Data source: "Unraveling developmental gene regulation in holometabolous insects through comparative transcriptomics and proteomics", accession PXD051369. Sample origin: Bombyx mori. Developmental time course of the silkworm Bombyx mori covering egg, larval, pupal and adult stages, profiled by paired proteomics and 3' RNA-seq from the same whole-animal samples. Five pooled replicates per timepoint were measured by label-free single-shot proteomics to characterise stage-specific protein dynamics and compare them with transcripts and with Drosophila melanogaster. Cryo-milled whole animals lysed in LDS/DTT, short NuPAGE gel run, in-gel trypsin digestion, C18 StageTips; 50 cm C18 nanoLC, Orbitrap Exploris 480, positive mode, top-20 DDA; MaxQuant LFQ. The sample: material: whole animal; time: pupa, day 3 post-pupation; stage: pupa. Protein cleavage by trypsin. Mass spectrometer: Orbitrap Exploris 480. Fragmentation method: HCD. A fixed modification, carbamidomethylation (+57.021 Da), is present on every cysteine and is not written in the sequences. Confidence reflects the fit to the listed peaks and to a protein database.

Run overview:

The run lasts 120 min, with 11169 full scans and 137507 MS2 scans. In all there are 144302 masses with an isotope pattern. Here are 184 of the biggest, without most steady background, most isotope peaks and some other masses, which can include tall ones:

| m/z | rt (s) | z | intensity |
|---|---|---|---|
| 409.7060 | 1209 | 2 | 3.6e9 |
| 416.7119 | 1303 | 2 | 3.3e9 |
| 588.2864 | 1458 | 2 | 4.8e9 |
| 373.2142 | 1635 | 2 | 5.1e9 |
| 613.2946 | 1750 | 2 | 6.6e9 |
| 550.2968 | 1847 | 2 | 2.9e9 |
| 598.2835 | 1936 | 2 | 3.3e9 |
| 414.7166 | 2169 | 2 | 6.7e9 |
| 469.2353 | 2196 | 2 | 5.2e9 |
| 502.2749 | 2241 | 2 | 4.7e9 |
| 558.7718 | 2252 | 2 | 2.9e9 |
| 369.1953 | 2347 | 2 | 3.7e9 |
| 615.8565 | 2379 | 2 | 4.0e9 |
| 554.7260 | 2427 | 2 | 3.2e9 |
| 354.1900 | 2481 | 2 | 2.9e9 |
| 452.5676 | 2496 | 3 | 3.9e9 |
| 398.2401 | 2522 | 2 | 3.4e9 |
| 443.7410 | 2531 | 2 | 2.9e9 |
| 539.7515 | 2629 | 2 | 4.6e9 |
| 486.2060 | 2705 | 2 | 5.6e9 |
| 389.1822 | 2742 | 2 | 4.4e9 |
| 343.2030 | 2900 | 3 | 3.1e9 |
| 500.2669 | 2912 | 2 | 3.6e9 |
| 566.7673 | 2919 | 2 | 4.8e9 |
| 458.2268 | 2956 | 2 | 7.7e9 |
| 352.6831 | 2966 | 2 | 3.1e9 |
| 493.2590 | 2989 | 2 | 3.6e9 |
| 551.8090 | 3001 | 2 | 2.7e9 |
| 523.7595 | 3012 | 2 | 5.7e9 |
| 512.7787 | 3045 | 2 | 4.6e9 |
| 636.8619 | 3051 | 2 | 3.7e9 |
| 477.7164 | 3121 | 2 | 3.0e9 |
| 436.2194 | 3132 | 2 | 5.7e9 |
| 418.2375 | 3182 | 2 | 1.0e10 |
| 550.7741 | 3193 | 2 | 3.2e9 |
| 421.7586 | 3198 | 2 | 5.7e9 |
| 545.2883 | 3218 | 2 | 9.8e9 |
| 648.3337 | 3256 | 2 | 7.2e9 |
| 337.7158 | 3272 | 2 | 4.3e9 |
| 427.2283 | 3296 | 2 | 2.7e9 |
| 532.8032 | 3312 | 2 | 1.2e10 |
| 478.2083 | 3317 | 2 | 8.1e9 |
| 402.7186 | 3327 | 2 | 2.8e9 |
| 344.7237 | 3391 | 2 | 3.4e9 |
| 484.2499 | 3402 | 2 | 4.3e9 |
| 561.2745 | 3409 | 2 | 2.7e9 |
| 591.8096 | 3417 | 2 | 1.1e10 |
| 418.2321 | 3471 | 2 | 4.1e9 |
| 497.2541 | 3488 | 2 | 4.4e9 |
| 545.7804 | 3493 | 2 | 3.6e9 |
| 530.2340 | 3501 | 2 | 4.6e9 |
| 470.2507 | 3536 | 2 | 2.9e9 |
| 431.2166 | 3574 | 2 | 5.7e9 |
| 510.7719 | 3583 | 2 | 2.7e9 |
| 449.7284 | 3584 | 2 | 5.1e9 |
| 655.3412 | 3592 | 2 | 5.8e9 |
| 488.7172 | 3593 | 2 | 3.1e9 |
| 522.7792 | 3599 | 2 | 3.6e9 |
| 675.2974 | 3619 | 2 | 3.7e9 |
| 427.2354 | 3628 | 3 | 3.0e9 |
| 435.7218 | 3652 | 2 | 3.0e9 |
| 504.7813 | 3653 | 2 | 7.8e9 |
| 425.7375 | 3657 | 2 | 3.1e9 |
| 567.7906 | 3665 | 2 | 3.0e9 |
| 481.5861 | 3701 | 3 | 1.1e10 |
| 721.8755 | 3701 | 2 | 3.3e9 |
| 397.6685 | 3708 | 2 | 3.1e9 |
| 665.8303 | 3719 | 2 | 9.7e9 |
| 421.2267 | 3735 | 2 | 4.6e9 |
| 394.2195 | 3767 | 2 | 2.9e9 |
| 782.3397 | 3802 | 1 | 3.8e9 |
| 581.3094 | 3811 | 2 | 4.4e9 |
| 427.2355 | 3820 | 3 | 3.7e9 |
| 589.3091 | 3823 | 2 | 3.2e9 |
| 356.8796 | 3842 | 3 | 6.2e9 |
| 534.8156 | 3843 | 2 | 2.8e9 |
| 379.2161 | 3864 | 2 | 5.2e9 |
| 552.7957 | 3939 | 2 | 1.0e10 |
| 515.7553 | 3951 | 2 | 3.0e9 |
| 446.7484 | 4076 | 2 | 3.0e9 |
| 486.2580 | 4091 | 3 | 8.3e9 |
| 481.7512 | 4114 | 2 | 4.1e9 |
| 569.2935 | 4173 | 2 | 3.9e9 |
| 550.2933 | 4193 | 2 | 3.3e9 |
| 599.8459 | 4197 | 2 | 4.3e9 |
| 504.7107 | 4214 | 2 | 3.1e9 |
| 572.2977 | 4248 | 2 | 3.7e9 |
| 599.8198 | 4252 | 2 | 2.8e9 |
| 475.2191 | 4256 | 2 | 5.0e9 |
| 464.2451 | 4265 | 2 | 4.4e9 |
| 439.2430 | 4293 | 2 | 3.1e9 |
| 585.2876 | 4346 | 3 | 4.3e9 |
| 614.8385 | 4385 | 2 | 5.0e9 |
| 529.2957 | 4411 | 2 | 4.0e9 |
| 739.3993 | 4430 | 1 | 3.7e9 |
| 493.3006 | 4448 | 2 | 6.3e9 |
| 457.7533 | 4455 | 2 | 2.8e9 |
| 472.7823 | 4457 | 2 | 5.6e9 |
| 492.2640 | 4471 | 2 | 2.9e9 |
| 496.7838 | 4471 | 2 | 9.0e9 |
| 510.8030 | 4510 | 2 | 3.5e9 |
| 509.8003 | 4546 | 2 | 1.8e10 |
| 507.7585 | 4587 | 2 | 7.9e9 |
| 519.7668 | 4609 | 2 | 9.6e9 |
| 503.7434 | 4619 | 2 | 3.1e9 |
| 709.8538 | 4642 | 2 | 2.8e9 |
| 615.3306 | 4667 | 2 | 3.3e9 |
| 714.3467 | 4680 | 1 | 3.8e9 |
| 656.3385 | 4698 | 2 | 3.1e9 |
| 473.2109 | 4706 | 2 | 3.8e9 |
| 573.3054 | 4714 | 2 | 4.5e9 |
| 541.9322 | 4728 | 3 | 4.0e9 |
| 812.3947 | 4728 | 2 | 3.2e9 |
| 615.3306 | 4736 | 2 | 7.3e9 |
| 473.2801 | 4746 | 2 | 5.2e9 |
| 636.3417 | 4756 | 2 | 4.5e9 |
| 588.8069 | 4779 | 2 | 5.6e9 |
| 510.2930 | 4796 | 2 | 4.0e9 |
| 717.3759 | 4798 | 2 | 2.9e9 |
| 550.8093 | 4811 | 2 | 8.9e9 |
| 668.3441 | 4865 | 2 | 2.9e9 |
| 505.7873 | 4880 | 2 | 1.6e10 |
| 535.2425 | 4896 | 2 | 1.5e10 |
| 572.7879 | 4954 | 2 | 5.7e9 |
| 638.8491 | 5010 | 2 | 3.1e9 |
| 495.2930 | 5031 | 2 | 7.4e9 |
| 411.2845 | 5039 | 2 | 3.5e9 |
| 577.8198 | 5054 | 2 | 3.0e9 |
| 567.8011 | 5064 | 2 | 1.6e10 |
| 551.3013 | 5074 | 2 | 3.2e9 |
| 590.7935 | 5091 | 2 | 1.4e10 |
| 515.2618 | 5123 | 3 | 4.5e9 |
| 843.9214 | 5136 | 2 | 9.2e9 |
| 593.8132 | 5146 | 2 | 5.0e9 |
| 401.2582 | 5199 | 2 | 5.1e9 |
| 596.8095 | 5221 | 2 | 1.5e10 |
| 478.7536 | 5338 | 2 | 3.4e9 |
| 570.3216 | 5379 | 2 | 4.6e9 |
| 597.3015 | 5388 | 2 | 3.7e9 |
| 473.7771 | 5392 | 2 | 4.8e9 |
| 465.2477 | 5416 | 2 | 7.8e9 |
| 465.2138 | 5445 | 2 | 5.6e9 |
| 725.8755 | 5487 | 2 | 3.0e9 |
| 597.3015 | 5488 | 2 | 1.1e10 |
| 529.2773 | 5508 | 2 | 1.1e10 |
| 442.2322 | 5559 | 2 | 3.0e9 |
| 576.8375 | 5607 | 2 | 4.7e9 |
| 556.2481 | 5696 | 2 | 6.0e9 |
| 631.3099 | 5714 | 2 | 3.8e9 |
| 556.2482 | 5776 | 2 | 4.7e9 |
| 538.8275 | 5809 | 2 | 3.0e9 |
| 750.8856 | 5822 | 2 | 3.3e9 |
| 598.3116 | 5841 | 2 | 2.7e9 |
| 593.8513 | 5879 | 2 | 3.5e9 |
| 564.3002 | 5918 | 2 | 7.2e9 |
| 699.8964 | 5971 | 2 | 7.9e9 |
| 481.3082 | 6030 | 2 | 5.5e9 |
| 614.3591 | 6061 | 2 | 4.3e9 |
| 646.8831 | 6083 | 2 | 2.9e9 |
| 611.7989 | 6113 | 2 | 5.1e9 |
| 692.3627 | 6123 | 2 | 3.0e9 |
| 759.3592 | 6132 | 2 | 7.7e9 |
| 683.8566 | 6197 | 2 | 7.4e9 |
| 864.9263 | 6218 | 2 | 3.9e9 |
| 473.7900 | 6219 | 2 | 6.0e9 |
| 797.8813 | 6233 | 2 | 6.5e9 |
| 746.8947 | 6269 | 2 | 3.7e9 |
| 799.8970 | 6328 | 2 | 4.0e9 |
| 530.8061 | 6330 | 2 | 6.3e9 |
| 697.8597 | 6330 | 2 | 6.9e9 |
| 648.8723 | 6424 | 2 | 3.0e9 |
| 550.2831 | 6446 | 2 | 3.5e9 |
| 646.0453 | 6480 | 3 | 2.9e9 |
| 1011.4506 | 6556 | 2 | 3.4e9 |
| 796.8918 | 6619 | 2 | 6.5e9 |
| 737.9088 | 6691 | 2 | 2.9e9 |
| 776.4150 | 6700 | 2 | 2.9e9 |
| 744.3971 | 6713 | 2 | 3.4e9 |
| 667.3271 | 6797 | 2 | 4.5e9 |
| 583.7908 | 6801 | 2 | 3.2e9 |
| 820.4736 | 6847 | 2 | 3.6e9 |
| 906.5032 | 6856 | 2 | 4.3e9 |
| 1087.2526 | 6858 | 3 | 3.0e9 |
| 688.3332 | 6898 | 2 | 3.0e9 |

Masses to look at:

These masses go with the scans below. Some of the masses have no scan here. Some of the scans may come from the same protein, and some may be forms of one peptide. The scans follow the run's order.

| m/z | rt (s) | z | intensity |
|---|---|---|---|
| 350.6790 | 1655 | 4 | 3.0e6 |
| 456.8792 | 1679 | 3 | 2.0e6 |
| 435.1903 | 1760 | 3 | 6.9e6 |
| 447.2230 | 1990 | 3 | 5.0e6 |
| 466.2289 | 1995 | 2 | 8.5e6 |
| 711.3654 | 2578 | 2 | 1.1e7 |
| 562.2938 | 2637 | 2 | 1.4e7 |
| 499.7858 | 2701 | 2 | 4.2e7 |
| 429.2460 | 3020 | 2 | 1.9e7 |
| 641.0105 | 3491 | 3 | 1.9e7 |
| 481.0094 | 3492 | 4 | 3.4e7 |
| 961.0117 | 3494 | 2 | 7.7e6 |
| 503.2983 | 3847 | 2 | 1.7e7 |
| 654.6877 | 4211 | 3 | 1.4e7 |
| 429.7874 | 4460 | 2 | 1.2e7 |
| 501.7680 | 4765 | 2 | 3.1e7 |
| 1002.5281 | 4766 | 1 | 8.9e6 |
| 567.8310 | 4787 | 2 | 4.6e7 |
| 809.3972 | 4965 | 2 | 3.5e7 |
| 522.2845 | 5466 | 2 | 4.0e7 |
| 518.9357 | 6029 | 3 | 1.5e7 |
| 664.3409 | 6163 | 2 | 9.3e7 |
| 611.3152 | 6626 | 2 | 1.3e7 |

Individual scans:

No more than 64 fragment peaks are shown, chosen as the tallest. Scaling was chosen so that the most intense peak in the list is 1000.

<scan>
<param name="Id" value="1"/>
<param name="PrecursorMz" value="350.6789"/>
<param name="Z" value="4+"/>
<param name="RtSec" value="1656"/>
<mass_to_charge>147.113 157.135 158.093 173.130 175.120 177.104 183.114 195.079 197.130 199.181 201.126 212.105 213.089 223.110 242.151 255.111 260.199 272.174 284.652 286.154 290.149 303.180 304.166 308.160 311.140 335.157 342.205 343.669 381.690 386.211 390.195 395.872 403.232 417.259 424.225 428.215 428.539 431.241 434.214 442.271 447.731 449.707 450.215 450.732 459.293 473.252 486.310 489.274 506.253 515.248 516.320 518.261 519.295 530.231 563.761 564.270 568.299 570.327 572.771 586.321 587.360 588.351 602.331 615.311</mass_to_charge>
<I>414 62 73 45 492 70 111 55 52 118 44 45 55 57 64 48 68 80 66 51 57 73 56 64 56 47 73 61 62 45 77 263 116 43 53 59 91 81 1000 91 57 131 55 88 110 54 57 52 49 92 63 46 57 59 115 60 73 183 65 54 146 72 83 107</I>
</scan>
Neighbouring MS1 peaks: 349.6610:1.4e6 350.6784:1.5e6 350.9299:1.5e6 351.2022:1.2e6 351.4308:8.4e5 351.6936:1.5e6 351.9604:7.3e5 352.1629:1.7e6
Fragment matches:
175.120: y1
290.149: y2
403.232: y3
518.261: y4
615.311: y5
308.160: y5^2
386.211: y6^2
450.732: y7^2
515.248: y8^2
395.872: y9^3
434.214: y10^3
158.093: y1-NH3
506.253: y8-H2O^2
Peptide call: VDREERPDIDR
Match probability: 99%
From: Spermatogenesis-associated protein 20-like TRX domain-containing protein (A0A8R2AS43)

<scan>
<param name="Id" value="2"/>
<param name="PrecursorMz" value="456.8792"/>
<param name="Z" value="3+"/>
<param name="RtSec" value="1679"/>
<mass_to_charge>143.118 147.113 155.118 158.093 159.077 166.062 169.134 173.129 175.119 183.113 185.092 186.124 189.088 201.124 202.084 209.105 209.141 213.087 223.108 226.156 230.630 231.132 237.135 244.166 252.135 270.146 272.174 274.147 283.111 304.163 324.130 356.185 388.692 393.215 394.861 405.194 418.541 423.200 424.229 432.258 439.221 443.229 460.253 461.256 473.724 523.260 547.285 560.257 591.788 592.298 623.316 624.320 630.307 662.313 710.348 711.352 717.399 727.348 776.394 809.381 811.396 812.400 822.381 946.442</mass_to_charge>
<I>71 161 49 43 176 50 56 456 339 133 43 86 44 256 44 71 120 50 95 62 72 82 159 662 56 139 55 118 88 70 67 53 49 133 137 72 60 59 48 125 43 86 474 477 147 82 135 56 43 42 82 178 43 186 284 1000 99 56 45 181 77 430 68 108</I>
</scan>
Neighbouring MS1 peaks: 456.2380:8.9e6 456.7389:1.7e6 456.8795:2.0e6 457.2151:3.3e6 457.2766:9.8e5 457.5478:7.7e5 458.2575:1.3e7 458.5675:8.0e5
Fragment matches: nothing assigned
Peptide call: no reliable match

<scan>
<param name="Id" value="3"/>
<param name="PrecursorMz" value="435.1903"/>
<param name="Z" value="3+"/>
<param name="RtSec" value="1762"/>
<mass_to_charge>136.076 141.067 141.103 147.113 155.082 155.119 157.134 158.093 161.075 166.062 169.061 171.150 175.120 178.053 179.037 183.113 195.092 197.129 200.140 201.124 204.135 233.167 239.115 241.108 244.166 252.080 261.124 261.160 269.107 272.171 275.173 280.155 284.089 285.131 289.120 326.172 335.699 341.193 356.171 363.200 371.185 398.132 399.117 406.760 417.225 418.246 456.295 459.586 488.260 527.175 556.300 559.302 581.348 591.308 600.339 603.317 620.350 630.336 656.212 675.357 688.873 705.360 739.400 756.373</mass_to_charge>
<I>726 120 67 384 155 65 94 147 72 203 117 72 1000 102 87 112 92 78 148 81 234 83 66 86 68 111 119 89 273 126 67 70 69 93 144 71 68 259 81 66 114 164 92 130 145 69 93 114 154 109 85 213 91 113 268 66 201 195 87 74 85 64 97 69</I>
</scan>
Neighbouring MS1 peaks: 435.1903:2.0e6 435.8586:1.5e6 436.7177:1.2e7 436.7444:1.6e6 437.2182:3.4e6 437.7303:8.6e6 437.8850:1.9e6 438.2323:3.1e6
Fragment matches:
147.113: y1
204.135: y2
341.193: y3
488.260: y4
559.302: y5
280.155: y5^2
630.336: y6
371.185: y7-H2O^2
169.061: b2-NH3
284.089: b3-NH3
398.132: b4-H2O
399.117: b4-NH3
527.175: b5-H2O
656.212: b6-H2O
158.093: a2
356.171: internal AFH
Peptide call: QGDDEEAAFHGK
Match probability: 99%
From: Cytoplasmic dynein 1 intermediate chain (101741734, A0A8R2LX95)

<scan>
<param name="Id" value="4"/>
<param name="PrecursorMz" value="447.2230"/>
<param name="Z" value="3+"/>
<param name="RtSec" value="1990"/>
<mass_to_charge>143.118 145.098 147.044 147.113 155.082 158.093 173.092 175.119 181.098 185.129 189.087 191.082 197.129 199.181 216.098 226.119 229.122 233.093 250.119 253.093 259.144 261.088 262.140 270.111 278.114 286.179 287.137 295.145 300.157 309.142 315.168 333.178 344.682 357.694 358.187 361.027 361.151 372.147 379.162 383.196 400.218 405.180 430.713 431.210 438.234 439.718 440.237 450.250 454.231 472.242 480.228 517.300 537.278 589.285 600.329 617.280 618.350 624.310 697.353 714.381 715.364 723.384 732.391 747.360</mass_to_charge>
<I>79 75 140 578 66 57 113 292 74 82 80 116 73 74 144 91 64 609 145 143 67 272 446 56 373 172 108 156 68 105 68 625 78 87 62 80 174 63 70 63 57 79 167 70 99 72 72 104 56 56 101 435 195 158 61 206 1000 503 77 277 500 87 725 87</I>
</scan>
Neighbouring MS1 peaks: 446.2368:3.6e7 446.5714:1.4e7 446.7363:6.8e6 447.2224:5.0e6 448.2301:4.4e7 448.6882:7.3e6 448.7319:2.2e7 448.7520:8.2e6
Fragment matches:
175.119: y1
450.250: y4
537.278: y5
624.310: y6
723.384: y7
480.228: b5
617.280: b6
309.142: b6^2
158.093: y1-NH3
589.285: a6
Peptide call: GGIHDHVSSGFAR
Match probability: 90%
From: Spermatogenesis-associated protein 20-like TRX domain-containing protein (A0A8R2AS43)

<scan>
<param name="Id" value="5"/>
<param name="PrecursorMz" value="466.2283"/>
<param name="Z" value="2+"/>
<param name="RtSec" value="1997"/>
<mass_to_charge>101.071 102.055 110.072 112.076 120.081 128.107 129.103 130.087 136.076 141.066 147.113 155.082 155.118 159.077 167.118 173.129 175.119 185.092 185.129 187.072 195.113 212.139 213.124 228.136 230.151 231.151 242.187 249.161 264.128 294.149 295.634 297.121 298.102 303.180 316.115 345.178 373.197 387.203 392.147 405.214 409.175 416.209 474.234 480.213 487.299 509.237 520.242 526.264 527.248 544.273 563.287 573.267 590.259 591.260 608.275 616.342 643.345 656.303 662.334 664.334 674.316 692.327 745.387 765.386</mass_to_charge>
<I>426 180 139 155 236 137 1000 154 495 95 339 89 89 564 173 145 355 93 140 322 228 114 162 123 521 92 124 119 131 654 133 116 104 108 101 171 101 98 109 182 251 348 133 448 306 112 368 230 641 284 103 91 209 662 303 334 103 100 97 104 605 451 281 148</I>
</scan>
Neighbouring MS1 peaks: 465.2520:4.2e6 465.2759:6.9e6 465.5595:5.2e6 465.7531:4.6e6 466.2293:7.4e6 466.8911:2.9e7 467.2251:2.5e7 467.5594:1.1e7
Fragment matches:
175.119: y1
303.180: y2
487.299: y4
616.342: y5
745.387: y6
373.197: y6^2
187.072: b2
316.115: b3
298.102: b3-H2O
159.077: a2
101.071: Imm-Q
102.055: Imm-E
Peptide call: DAEEALQR
Match probability: 95%
From: Cytoplasmic dynein 1 intermediate chain (101741734, A0A8R2LX95)

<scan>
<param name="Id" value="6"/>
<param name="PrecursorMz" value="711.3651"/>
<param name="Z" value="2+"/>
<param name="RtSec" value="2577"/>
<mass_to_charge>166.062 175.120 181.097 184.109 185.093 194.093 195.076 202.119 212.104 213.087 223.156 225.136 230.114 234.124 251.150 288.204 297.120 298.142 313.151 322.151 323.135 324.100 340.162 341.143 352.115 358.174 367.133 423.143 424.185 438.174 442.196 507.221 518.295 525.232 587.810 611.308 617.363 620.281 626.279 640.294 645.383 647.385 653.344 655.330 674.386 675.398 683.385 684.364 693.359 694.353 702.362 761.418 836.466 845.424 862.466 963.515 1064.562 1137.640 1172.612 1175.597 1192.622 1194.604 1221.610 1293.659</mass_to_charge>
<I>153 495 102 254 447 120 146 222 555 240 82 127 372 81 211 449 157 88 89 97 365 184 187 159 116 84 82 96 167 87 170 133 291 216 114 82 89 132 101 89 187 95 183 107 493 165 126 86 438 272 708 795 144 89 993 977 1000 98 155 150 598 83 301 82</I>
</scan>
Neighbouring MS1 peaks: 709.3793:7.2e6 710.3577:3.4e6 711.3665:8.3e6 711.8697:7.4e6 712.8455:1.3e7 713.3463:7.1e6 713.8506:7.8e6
Fragment matches:
175.120: y1
288.204: y2
518.295: y4
617.363: y5
674.386: y6
761.418: y7
862.466: y8
963.515: y9
1064.562: y10
1192.622: y11
1293.659: y12
230.114: b2
358.174: b3
1175.597: y11-NH3
587.810: y11-H2O^2
212.104: b2-H2O
213.087: b2-NH3
340.162: b3-H2O
341.143: b3-NH3
442.196: b4-NH3
202.119: a2
702.362: prec-H2O^2
Peptide call: QTQTTTSGVTELR
Match probability: 99%
From: Cytoplasmic dynein 1 intermediate chain (101741734, A0A8R2LX95)

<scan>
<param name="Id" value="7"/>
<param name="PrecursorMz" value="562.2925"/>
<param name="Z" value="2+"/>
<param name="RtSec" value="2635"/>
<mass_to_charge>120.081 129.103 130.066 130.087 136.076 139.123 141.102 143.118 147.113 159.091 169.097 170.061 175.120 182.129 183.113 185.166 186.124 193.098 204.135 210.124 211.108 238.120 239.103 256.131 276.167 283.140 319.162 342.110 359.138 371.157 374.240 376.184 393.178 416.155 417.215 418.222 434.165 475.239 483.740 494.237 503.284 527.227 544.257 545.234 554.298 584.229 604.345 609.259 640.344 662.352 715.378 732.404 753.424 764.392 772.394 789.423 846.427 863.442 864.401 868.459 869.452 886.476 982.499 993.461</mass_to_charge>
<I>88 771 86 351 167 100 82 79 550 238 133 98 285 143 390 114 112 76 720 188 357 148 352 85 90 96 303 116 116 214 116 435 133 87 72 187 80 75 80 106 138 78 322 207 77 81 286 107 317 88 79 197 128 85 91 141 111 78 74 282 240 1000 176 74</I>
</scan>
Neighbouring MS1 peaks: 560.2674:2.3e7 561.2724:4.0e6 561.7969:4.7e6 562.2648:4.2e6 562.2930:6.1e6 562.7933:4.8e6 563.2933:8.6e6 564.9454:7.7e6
Fragment matches:
147.113: y1
374.240: y3
503.284: y4
640.344: y5
753.424: y6
868.459: y7
982.499: y8
256.131: b2
371.157: b3
129.103: y1-H2O
130.087: y1-NH3
238.120: b2-H2O
239.103: b2-NH3
494.237: internal IHEN
Peptide call: [Acetyl]-VNDIHENIK
Match probability: 85%
From: Alanine--glyoxylate aminotransferase 2, mitochondrial (A0A8R1WNA8)

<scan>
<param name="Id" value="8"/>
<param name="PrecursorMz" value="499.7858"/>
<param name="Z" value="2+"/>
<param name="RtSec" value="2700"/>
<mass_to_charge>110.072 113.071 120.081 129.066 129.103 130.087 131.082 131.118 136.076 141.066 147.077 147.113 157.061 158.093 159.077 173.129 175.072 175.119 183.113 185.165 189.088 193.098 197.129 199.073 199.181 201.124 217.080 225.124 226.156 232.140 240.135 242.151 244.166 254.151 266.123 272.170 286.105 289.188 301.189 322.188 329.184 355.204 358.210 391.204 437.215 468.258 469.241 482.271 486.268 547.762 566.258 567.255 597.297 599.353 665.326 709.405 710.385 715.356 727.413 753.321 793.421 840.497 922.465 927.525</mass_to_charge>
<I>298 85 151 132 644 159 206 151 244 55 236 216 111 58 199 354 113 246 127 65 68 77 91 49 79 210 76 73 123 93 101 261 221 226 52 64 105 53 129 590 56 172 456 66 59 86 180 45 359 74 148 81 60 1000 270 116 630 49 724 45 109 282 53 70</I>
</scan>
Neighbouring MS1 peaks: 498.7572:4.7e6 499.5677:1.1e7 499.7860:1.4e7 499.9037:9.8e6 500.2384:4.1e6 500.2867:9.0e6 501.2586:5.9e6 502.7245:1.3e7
Fragment matches:
147.113: y1
244.166: y2
301.189: y3
358.210: y4
486.268: y5
599.353: y6
727.413: y7
840.497: y8
927.525: y9
159.077: b2
129.103: y1-H2O
130.087: y1-NH3
226.156: y2-H2O
469.241: y5-NH3
710.385: y7-NH3
141.066: b2-H2O
254.151: b3-H2O
131.082: a2
173.129: internal SL-CO
183.113: internal SL-H2O
201.124: internal SL
242.151: internal LQ
329.184: internal SLQ
Peptide call: ASLQLQGGPK
Match probability: 99%
From: Cytoplasmic dynein 1 intermediate chain (101741734, A0A8R2LX95)

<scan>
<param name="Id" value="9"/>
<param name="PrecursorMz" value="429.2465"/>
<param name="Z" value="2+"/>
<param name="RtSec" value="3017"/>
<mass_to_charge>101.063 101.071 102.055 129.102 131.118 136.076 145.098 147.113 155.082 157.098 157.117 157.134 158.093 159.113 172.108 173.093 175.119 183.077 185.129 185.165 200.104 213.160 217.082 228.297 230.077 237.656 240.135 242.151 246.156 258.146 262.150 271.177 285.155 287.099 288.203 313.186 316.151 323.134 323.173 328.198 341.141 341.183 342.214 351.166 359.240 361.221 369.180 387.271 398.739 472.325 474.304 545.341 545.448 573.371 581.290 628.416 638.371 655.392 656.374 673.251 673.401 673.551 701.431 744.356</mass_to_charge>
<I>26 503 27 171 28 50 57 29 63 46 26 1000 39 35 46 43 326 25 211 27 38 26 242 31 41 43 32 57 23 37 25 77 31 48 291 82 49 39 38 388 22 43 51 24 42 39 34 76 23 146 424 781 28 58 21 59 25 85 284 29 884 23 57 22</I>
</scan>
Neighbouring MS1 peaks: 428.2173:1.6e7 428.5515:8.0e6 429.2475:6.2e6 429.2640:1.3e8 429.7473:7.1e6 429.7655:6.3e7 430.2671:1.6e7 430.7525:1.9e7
Fragment matches:
175.119: y1
246.156: y2
359.240: y3
472.325: y4
628.416: y6
230.077: b2
287.099: b3
158.093: y1-NH3
342.214: y3-NH3
Peptide call: DNGVLIAR
Match probability: 90%
From: Alanine--glyoxylate aminotransferase 2, mitochondrial (A0A8R1WNA8)
Probably co-isolated: ALQASVLR [z=2] - b2 185.129, y2 288.203, b3 313.186, y3 387.271, y4 474.304, y5 545.341, y6 673.401

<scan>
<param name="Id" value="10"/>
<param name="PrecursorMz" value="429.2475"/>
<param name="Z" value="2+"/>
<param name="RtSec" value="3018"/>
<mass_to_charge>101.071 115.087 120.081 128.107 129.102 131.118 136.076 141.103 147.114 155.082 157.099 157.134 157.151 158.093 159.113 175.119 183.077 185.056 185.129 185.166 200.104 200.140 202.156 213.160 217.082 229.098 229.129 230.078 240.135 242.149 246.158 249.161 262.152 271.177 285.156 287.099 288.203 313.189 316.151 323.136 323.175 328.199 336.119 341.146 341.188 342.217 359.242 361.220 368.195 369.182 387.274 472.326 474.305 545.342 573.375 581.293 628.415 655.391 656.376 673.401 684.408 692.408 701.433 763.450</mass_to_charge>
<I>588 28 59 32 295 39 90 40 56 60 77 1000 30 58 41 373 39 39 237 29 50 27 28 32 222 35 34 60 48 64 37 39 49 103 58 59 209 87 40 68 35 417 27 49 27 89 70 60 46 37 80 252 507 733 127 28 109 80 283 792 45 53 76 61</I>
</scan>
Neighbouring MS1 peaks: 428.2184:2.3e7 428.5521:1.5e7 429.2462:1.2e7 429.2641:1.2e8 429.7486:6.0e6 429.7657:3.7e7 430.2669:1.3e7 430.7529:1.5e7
The same precursor as scan 9 and at about the same time. The peaks in common include that scan's b2, b3, y1, y2, y3, y4 and y6.
Fragment matches:
175.119: y1
246.158: y2
359.242: y3
472.326: y4
628.415: y6
230.078: b2
287.099: b3
158.093: y1-NH3
229.129: y2-NH3
342.217: y3-NH3
Peptide call: DNGVLIAR
Match probability: 90%
From: Alanine--glyoxylate aminotransferase 2, mitochondrial (A0A8R1WNA8)
Probably co-isolated: ALQASVLR [z=2] - b2 185.129, y2 288.203, b3 313.189, y3 387.274, y4 474.305, y5 545.342, y6 673.401

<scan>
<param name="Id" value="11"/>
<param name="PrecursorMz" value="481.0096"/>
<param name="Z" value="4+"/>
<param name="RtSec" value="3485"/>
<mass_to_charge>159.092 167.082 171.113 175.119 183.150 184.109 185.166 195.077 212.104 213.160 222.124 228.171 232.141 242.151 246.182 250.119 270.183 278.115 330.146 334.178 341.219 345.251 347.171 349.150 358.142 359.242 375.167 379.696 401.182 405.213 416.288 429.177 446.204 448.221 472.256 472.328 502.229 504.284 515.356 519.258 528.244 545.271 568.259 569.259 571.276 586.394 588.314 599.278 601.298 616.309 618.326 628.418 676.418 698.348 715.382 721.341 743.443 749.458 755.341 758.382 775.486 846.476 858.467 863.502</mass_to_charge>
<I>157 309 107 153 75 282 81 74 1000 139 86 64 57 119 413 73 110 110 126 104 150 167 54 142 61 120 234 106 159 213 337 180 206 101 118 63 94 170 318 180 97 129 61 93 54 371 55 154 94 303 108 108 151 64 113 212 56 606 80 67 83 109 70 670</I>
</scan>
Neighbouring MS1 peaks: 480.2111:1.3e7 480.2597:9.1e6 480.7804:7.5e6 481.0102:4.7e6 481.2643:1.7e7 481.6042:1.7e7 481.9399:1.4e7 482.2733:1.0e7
Relative to scan 10, this peptide measures about 1063.53 Da heavier. Recurring here: scan 10's y1, y3, y4 and y6.
Fragment matches:
175.119: y1
359.242: y3
472.328: y4
628.418: y6
743.443: y7
858.467: y8
Peptide call: VNDIHENIKDN[Deamidated]GVLIAR
Match probability: 80%
From: Alanine--glyoxylate aminotransferase 2, mitochondrial (A0A8R1WNA8), if the peptide is right

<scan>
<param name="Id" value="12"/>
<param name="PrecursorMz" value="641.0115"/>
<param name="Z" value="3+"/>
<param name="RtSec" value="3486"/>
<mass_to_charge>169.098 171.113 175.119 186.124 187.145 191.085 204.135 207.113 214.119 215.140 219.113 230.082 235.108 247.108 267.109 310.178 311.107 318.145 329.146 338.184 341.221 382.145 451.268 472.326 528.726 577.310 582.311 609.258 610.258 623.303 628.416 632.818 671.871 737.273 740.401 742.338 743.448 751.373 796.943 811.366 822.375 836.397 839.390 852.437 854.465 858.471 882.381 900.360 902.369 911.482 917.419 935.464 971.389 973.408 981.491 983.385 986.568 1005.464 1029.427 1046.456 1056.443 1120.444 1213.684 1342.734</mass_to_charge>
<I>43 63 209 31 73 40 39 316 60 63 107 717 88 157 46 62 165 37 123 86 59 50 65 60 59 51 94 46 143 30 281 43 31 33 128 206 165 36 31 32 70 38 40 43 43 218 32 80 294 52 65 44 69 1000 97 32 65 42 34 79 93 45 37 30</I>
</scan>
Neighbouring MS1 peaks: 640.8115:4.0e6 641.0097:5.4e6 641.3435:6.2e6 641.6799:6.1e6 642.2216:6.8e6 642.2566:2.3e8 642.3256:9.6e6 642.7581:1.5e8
Compared with scan 10, the neutral mass is about 1063.53 Da heavier. The peaks in common include scan 10's y1, y4 and y6.
Fragment matches:
175.119: y1
472.326: y4
628.416: y6
743.448: y7
858.471: y8
986.568: y9
1213.684: y11
1342.734: y12
671.871: y12^2
740.401: y13^2
796.943: y14^2
911.482: y16^2
214.119: b2
329.146: b3
822.375: b7
935.464: b8
186.124: a2
Peptide call: VNDIHENIKDN[Deamidated]GVLIAR
Match probability: 99%
From: Alanine--glyoxylate aminotransferase 2, mitochondrial (A0A8R1WNA8)

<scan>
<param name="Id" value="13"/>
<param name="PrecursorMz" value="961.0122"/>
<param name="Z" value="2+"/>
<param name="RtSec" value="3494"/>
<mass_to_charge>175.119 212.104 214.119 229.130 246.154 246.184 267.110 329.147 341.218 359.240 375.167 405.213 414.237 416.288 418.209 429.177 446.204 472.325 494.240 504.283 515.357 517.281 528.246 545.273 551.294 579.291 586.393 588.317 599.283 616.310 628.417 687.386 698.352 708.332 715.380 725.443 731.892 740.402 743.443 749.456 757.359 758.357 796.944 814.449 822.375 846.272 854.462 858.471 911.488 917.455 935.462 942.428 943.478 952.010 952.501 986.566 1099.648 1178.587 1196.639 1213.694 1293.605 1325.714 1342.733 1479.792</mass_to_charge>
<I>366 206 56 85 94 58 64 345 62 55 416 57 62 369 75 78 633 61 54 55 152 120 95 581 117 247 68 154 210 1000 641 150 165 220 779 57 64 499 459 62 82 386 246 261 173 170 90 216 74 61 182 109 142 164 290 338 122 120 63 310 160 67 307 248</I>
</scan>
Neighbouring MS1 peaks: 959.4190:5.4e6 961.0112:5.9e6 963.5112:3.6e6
The same neutral mass as scan 12, in a different charge state and at about the same time. Shared peaks include scan 12's y6, y7, y8, y9, y11, y12, y13^2 and y14^2.
Fragment matches:
175.119: y1
246.154: y2
359.240: y3
472.325: y4
628.417: y6
743.443: y7
858.471: y8
986.566: y9
1099.648: y10
1213.694: y11
1342.733: y12
1479.792: y13
740.402: y13^2
796.944: y14^2
854.462: y15^2
214.119: b2
329.147: b3
579.291: b5
708.332: b6
822.375: b7
935.462: b8
1178.587: b10
1293.605: b11
229.130: y2-NH3
1325.714: y12-NH3
731.892: y13-NH3^2
917.455: b8-H2O
551.294: a5
952.010: prec-H2O^2
952.501: prec-NH3^2
267.110: internal HE
494.240: internal IHEN
Peptide call: VNDIHENIKDN[Deamidated]GVLIAR
Match probability: 99%
From: Alanine--glyoxylate aminotransferase 2, mitochondrial (A0A8R1WNA8)

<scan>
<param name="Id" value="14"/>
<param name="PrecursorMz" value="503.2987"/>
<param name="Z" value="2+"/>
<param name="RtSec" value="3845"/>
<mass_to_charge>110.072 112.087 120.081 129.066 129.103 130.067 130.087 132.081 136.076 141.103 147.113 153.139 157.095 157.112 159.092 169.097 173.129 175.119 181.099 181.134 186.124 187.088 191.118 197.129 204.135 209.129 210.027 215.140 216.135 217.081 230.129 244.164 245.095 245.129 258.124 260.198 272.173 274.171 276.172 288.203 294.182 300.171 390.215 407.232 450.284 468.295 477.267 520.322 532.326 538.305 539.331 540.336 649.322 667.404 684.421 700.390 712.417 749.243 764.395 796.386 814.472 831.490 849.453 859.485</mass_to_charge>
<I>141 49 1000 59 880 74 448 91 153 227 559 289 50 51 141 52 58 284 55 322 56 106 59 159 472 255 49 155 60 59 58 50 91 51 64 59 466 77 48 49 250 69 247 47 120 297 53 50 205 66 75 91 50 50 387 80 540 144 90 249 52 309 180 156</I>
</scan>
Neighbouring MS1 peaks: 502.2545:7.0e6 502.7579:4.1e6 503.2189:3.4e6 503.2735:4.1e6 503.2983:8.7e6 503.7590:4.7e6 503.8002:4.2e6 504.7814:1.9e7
Fragment matches:
147.113: y1
294.182: y2
538.305: y4
468.295: b4
712.417: b6
859.485: b7
129.103: y1-H2O
130.087: y1-NH3
276.172: y2-H2O
450.284: b4-H2O
274.171: b5-H2O^2
684.421: a6
831.490: a7
112.087: Imm-R-NH3
120.081: Imm-F
Peptide call: RPLTPFFK
Match probability: 90%
From: HMG box domain-containing protein (A0A8R2AKY3)

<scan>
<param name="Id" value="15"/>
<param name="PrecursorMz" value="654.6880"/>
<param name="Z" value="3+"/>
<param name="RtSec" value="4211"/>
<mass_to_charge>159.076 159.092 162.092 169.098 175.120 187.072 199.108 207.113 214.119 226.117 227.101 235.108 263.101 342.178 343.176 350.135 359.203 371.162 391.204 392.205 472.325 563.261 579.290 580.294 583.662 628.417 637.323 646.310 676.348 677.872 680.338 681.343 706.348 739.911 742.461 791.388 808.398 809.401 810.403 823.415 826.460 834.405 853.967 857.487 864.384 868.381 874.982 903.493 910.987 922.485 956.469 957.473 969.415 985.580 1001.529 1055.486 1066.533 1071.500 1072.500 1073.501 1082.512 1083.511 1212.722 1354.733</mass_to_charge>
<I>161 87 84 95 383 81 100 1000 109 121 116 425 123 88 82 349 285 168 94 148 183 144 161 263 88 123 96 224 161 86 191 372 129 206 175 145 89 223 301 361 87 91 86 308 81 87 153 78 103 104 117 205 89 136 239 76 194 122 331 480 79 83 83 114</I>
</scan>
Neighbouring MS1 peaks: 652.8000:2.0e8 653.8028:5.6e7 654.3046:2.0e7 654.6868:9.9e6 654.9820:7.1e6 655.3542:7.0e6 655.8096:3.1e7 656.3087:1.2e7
Against scan 12, this peptide measures about 41.03 Da heavier. Shared peaks include scan 12's y1, y4 and y6.
Fragment matches:
175.120: y1
472.325: y4
628.417: y6
742.461: y7
857.487: y8
985.580: y9
739.911: y13^2
853.967: y15^2
910.987: y16^2
371.162: b3
864.384: b7
Peptide call: [Acetyl]-VNDIHENIKDNGVLIAR
Match probability: 90%
From: Alanine--glyoxylate aminotransferase 2, mitochondrial (A0A8R1WNA8)

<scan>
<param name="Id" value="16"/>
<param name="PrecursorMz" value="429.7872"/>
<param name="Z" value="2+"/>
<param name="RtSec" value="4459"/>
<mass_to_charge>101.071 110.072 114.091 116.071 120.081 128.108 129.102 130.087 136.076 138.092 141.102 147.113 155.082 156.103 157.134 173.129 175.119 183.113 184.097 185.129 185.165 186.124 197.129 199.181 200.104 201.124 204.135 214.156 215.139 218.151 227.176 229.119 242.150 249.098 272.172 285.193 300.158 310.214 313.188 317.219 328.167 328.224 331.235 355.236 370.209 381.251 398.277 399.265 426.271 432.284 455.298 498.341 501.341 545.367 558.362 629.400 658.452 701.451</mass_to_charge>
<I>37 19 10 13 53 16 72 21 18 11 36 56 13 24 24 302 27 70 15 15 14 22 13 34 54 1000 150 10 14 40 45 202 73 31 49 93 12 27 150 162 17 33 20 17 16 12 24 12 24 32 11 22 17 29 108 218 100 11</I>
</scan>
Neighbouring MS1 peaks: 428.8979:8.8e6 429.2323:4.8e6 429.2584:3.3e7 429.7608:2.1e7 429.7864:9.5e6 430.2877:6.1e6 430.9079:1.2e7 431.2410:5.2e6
Fragment matches:
147.113: y1
218.151: y2
331.235: y3
432.284: y4
545.367: y5
658.452: y6
201.124: b2
129.102: y1-H2O
130.087: y1-NH3
183.113: b2-H2O
173.129: a2
157.134: internal LA-CO
185.129: internal LA
197.129: internal LT-H2O
199.181: internal LL-CO
215.139: internal LT
227.176: internal LL
310.214: internal LLT-H2O
328.224: internal LLT
399.265: internal LTLA
Peptide call: TVLLTLAK
Match probability: 95%
From: Spermatogenesis-associated protein 20-like TRX domain-containing protein (A0A8R2AS43)

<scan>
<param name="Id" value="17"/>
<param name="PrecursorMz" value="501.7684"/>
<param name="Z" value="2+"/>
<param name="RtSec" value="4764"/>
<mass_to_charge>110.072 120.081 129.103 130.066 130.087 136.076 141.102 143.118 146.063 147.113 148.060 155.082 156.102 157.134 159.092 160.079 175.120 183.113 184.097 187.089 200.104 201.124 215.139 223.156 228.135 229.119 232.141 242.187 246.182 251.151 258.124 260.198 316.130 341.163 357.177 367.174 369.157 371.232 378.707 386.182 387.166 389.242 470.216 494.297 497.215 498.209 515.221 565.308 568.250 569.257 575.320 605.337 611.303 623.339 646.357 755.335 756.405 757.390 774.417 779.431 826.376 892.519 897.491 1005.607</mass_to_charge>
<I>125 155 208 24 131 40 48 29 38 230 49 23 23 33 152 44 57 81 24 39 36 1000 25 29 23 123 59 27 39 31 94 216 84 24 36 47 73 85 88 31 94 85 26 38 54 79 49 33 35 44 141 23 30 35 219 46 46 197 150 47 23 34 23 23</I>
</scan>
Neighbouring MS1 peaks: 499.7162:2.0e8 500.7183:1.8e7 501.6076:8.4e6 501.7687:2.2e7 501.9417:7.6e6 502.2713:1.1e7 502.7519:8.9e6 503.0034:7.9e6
Fragment matches:
147.113: y1
260.198: y2
389.242: y3
575.320: y4
646.357: y5
774.417: y6
229.119: b2
357.177: b3
129.103: y1-H2O
130.087: y1-NH3
242.187: y2-H2O
371.232: y3-H2O
756.405: y6-H2O
757.390: y6-NH3
378.707: y6-H2O^2
201.124: a2
200.104: internal QA
258.124: internal AW
316.130: internal WE
369.157: internal AWE-H2O
386.182: internal QAW
387.166: internal AWE
159.092: Imm-W
Peptide call: DLQAWELK
Match probability: 95%
From: HMG box domain-containing protein (A0A8R2AKY3)
Probably co-isolated: MTQHLLGVETFVK [z=3] - y2 246.182, y4 494.297, b5 611.303, y5 623.339, y7 779.431, y8 892.519, y9 1005.607

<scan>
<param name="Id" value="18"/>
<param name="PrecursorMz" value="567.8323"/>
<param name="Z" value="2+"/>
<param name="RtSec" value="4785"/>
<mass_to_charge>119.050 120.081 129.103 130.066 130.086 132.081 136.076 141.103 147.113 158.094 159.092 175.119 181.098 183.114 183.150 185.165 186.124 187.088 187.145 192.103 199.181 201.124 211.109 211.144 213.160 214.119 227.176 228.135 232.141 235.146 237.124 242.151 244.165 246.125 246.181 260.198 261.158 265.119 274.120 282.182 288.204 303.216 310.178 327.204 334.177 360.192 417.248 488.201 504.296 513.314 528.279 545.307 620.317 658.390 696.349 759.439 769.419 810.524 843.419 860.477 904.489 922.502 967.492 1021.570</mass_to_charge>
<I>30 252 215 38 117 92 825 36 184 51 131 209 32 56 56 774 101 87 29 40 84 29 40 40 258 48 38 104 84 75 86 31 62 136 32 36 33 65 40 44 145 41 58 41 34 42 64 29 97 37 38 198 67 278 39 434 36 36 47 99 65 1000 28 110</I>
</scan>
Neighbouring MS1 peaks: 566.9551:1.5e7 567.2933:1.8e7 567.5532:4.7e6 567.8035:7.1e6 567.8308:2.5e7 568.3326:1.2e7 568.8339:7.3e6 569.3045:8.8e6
Fragment matches:
175.119: y1
288.204: y2
417.248: y3
545.307: y4
658.390: y5
759.439: y6
922.502: y7
1021.570: y8
213.160: b2
158.094: y1-NH3
528.279: y4-NH3
904.489: y7-H2O
185.165: a2
237.124: internal YT-CO
242.151: internal LQ
265.119: internal YT
136.076: Imm-Y
Peptide call: LVYTLQELR
Match probability: 99%
From: Cytoplasmic dynein 1 intermediate chain (101741734, A0A8R2LX95)

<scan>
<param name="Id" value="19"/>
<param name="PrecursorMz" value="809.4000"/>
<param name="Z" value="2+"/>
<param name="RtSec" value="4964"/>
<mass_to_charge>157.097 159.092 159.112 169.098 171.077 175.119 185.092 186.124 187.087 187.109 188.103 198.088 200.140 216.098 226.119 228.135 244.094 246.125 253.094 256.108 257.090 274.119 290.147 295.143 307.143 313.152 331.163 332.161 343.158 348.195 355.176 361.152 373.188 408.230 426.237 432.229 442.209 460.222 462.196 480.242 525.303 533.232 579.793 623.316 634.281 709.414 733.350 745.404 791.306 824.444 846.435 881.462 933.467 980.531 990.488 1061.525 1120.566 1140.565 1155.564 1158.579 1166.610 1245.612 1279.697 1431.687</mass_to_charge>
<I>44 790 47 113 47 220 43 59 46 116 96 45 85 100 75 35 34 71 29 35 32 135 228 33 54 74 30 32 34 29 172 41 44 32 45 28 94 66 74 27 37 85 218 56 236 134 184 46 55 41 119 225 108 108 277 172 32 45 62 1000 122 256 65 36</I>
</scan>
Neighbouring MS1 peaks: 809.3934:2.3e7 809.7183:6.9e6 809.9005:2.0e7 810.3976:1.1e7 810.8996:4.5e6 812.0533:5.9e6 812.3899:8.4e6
Fragment matches:
175.119: y1
290.147: y2
462.196: y4
533.232: y5
634.281: y6
733.350: y7
846.435: y8
933.467: y9
990.488: y10
1061.525: y11
1158.579: y12
579.793: y12^2
1245.612: y13
1431.687: y14
187.109: b2
373.188: b3
460.222: b4
1140.565: y12-H2O
169.098: b2-H2O
355.176: b3-H2O
442.209: b4-H2O
159.112: a2
432.229: a4
157.097: internal SP-CO
185.092: internal SP
198.088: internal AGS-H2O
216.098: internal AGS
226.119: internal PAG
244.094: internal AGD
246.125: internal SW-CO
256.108: internal SW-H2O
274.119: internal SW
313.152: internal SPAG
361.152: internal SWS
426.237: internal PAGSL
525.303: internal PAGSLV
159.092: Imm-W
Peptide call: VSWSPAGSLVTAGDDR
Match probability: 99%
From: Cytoplasmic dynein 1 intermediate chain (101741734, A0A8R2LX95)

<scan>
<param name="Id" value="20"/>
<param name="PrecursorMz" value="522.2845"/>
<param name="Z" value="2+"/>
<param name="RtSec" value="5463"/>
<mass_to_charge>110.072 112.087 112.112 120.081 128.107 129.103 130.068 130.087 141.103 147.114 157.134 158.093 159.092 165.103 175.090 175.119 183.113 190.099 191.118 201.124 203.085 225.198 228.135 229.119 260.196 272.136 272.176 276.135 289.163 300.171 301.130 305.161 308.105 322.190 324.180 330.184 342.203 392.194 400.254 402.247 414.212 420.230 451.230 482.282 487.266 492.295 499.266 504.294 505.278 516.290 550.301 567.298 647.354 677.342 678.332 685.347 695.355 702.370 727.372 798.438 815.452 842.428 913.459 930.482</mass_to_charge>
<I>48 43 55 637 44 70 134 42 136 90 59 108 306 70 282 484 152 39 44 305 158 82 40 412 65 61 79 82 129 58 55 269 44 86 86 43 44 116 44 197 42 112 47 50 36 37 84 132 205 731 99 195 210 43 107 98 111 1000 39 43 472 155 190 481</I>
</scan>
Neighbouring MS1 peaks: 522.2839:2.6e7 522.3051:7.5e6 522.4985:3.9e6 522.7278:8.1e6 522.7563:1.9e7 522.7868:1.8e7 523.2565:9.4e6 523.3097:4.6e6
Fragment matches:
175.119: y1
289.163: y2
402.247: y3
516.290: y4
702.370: y5
815.452: y6
930.482: y7
229.119: b2
342.203: b3
158.093: y1-NH3
272.136: y2-NH3
499.266: y4-NH3
685.347: y5-NH3
913.459: y7-NH3
201.124: a2
228.135: internal NL
272.176: internal LW-CO
300.171: internal LW
301.130: internal WN
414.212: internal LWN
112.087: Imm-R-NH3
159.092: Imm-W
Peptide call: LDLWNLNR
Match probability: 99%
From: Cytoplasmic dynein 1 intermediate chain (101741734, A0A8R2LX95)
Probably co-isolated: MAFQFCLK [z=2] - y1 147.114, b2 203.085, y2 260.196, y3 420.230, y4 567.298, y5 695.355, y6 842.428

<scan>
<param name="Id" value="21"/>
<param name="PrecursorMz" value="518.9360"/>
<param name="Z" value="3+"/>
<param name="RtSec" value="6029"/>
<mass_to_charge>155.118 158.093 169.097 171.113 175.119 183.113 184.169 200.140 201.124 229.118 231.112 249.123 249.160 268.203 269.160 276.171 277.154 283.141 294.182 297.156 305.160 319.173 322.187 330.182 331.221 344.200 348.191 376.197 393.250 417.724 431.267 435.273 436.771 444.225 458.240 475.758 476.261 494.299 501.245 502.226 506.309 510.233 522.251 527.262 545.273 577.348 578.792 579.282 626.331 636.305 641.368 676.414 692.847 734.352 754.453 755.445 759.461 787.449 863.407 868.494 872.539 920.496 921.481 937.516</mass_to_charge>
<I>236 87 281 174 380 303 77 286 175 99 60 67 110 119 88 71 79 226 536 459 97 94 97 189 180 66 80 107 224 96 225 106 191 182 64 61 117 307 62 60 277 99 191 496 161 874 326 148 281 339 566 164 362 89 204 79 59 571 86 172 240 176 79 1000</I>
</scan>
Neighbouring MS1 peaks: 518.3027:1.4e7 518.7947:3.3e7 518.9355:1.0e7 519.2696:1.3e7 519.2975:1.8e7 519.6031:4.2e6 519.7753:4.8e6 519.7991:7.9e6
Fragment matches:
175.119: y1
331.221: y2
376.197: y6^2
522.251: y8^2
578.792: y9^2
636.305: y10^2
692.847: y11^2
171.113: b2
158.093: y1-NH3
734.352: y6-NH3
863.407: y7-NH3
494.299: b5-H2O
Peptide call: GLLDLYEASFDRR
Match probability: 99%
From: Spermatogenesis-associated protein 20-like TRX domain-containing protein (A0A8R2AS43)

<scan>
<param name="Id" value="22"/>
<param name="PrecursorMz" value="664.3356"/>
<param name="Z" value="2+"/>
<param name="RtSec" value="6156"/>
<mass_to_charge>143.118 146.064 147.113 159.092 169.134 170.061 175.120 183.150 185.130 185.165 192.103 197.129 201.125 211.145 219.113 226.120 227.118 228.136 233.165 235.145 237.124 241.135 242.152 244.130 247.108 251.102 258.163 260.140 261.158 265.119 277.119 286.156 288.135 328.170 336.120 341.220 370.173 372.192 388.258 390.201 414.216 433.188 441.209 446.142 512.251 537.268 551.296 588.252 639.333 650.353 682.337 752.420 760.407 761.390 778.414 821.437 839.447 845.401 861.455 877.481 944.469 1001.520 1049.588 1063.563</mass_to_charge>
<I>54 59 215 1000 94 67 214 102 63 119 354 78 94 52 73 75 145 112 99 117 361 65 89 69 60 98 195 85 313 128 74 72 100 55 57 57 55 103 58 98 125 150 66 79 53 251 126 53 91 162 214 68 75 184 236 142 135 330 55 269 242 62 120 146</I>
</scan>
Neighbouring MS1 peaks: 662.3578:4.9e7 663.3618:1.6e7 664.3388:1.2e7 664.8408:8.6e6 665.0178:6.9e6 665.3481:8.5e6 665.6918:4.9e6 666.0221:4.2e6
Fragment matches:
147.113: y1
261.158: y2
390.201: y3
537.268: y4
650.353: y5
778.414: y6
877.481: y7
1063.563: y8
265.119: b2
244.130: y2-NH3
372.192: y3-H2O
760.407: y6-H2O
761.390: y6-NH3
247.108: b2-H2O
433.188: b3-H2O
237.124: a2
228.136: internal VQ
242.152: internal QI
258.163: internal WV-CO
260.140: internal TW-CO
277.119: internal FE
286.156: internal WV
288.135: internal TW
341.220: internal VQI
414.216: internal WVQ
159.092: Imm-W
Peptide call: YTWVQIFENK
Match probability: 99%
From: Galactose-1-phosphate uridylyltransferase (A0A8R2AEY0)
Probably co-isolated: IVSMHALSPIVYMNYVR [z=3] - y1 175.120, y4 551.296, b6 639.333, y5 682.337, b7 752.420, b8 839.447, y6 845.401, y7 944.469, b10 1049.588

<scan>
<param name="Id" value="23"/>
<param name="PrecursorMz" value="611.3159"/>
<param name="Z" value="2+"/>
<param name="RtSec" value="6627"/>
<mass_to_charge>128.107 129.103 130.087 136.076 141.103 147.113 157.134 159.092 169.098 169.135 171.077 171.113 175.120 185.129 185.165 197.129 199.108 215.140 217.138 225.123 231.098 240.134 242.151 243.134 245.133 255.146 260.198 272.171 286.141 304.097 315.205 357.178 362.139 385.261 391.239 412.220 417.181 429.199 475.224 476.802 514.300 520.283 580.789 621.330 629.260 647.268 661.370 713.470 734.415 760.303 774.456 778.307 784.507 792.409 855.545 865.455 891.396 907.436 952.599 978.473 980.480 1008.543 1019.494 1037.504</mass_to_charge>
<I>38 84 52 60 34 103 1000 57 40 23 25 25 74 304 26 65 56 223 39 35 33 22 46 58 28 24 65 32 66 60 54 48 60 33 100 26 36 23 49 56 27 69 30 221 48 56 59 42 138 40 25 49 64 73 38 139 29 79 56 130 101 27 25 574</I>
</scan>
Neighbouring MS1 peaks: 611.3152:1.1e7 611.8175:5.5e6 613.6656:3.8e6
Fragment matches:
147.113: y1
260.198: y2
391.239: y3
520.283: y4
621.330: y5
734.415: y6
865.455: y7
980.480: y8
1037.504: y9
185.129: b2
242.151: b3
357.178: b4
129.103: y1-H2O
130.087: y1-NH3
1019.494: y9-H2O
157.134: a2
171.113: internal LG
197.129: internal IT-H2O
215.140: internal IT
217.138: internal MI-CO
231.098: internal TE
245.133: internal MI
286.141: internal LGD
304.097: internal GDM
362.139: internal TEM
417.181: internal LGDM
475.224: internal MITE
Peptide call: ALGDMITEMLK
Match probability: 99%
From: Alanine--glyoxylate aminotransferase 2, mitochondrial (A0A8R1WNA8)

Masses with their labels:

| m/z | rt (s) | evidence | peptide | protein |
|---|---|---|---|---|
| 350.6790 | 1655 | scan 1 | VDREERPDIDR | Spermatogenesis-associated protein 20-like TRX domain-containing protein (A0A8R2AS43) |
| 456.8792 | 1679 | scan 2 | unknown | - |
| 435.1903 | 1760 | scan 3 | QGDDEEAAFHGK | Cytoplasmic dynein 1 intermediate chain (A0A8R2LX95) |
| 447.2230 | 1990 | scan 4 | GGIHDHVSSGFAR | Spermatogenesis-associated protein 20-like TRX domain-containing protein (A0A8R2AS43) |
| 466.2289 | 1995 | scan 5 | DAEEALQR | Cytoplasmic dynein 1 intermediate chain (A0A8R2LX95) |
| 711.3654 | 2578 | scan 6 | QTQTTTSGVTELR | Cytoplasmic dynein 1 intermediate chain (A0A8R2LX95) |
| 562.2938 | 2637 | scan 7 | [Acetyl]-VNDIHENIK | Alanine--glyoxylate aminotransferase 2, mitochondrial (A0A8R1WNA8) |
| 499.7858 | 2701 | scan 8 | ASLQLQGGPK | Cytoplasmic dynein 1 intermediate chain (A0A8R2LX95) |
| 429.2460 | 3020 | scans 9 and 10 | DNGVLIAR | Alanine--glyoxylate aminotransferase 2, mitochondrial (A0A8R1WNA8) |
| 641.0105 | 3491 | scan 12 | VNDIHENIKDN[Deamidated]GVLIAR | Alanine--glyoxylate aminotransferase 2, mitochondrial (A0A8R1WNA8) |
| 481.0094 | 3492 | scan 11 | VNDIHENIKDN[Deamidated]GVLIAR (uncertain) | Alanine--glyoxylate aminotransferase 2, mitochondrial (A0A8R1WNA8), if the peptide is right |
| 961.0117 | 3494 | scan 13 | VNDIHENIKDN[Deamidated]GVLIAR | Alanine--glyoxylate aminotransferase 2, mitochondrial (A0A8R1WNA8) |
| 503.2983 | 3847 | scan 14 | RPLTPFFK | HMG box domain-containing protein (A0A8R2AKY3) |
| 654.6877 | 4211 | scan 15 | [Acetyl]-VNDIHENIKDNGVLIAR | Alanine--glyoxylate aminotransferase 2, mitochondrial (A0A8R1WNA8) |
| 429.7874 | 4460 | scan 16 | TVLLTLAK | Spermatogenesis-associated protein 20-like TRX domain-containing protein (A0A8R2AS43) |
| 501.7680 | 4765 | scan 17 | DLQAWELK | HMG box domain-containing protein (A0A8R2AKY3) |
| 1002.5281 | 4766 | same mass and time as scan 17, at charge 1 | DLQAWELK | HMG box domain-containing protein (A0A8R2AKY3) |
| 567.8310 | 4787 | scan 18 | LVYTLQELR | Cytoplasmic dynein 1 intermediate chain (A0A8R2LX95) |
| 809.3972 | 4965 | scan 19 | VSWSPAGSLVTAGDDR | Cytoplasmic dynein 1 intermediate chain (A0A8R2LX95) |
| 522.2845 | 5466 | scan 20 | LDLWNLNR | Cytoplasmic dynein 1 intermediate chain (A0A8R2LX95) |
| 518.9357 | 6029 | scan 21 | GLLDLYEASFDRR | Spermatogenesis-associated protein 20-like TRX domain-containing protein (A0A8R2AS43) |
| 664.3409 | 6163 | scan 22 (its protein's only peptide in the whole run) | YTWVQIFENK | Galactose-1-phosphate uridylyltransferase (A0A8R2AEY0) (rests on one peptide) |
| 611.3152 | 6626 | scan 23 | ALGDMITEMLK | Alanine--glyoxylate aminotransferase 2, mitochondrial (A0A8R1WNA8) |

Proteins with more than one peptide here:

- Scans 1, 4, 16 and 21: 4 peptides of Spermatogenesis-associated protein 20-like TRX domain-containing protein (A0A8R2AS43). These scans cover residues 168-178, 225-232, 334-346 and 608-620 of its 824 residues.
- Scans 3, 5, 6, 8, 18, 19 and 20: 7 peptides of Cytoplasmic dynein 1 intermediate chain (101741734, A0A8R2LX95). These scans cover residues 33-40, 96-105, 132-144, 200-211, 596-603, 623-638 and 661-669 of its 697 residues.
- Scans 7, 9, 10, 12, 13, 15 and 23: 4 peptides of Alanine--glyoxylate aminotransferase 2, mitochondrial (A0A8R1WNA8). These scans cover residues 426-442 and 814-824 of its 859 residues. Scan 11 may belong here too.
- Scans 14 and 17: 2 peptides of HMG box domain-containing protein (A0A8R2AKY3). These scans cover residues 53-60 and 215-222 of its 249 residues.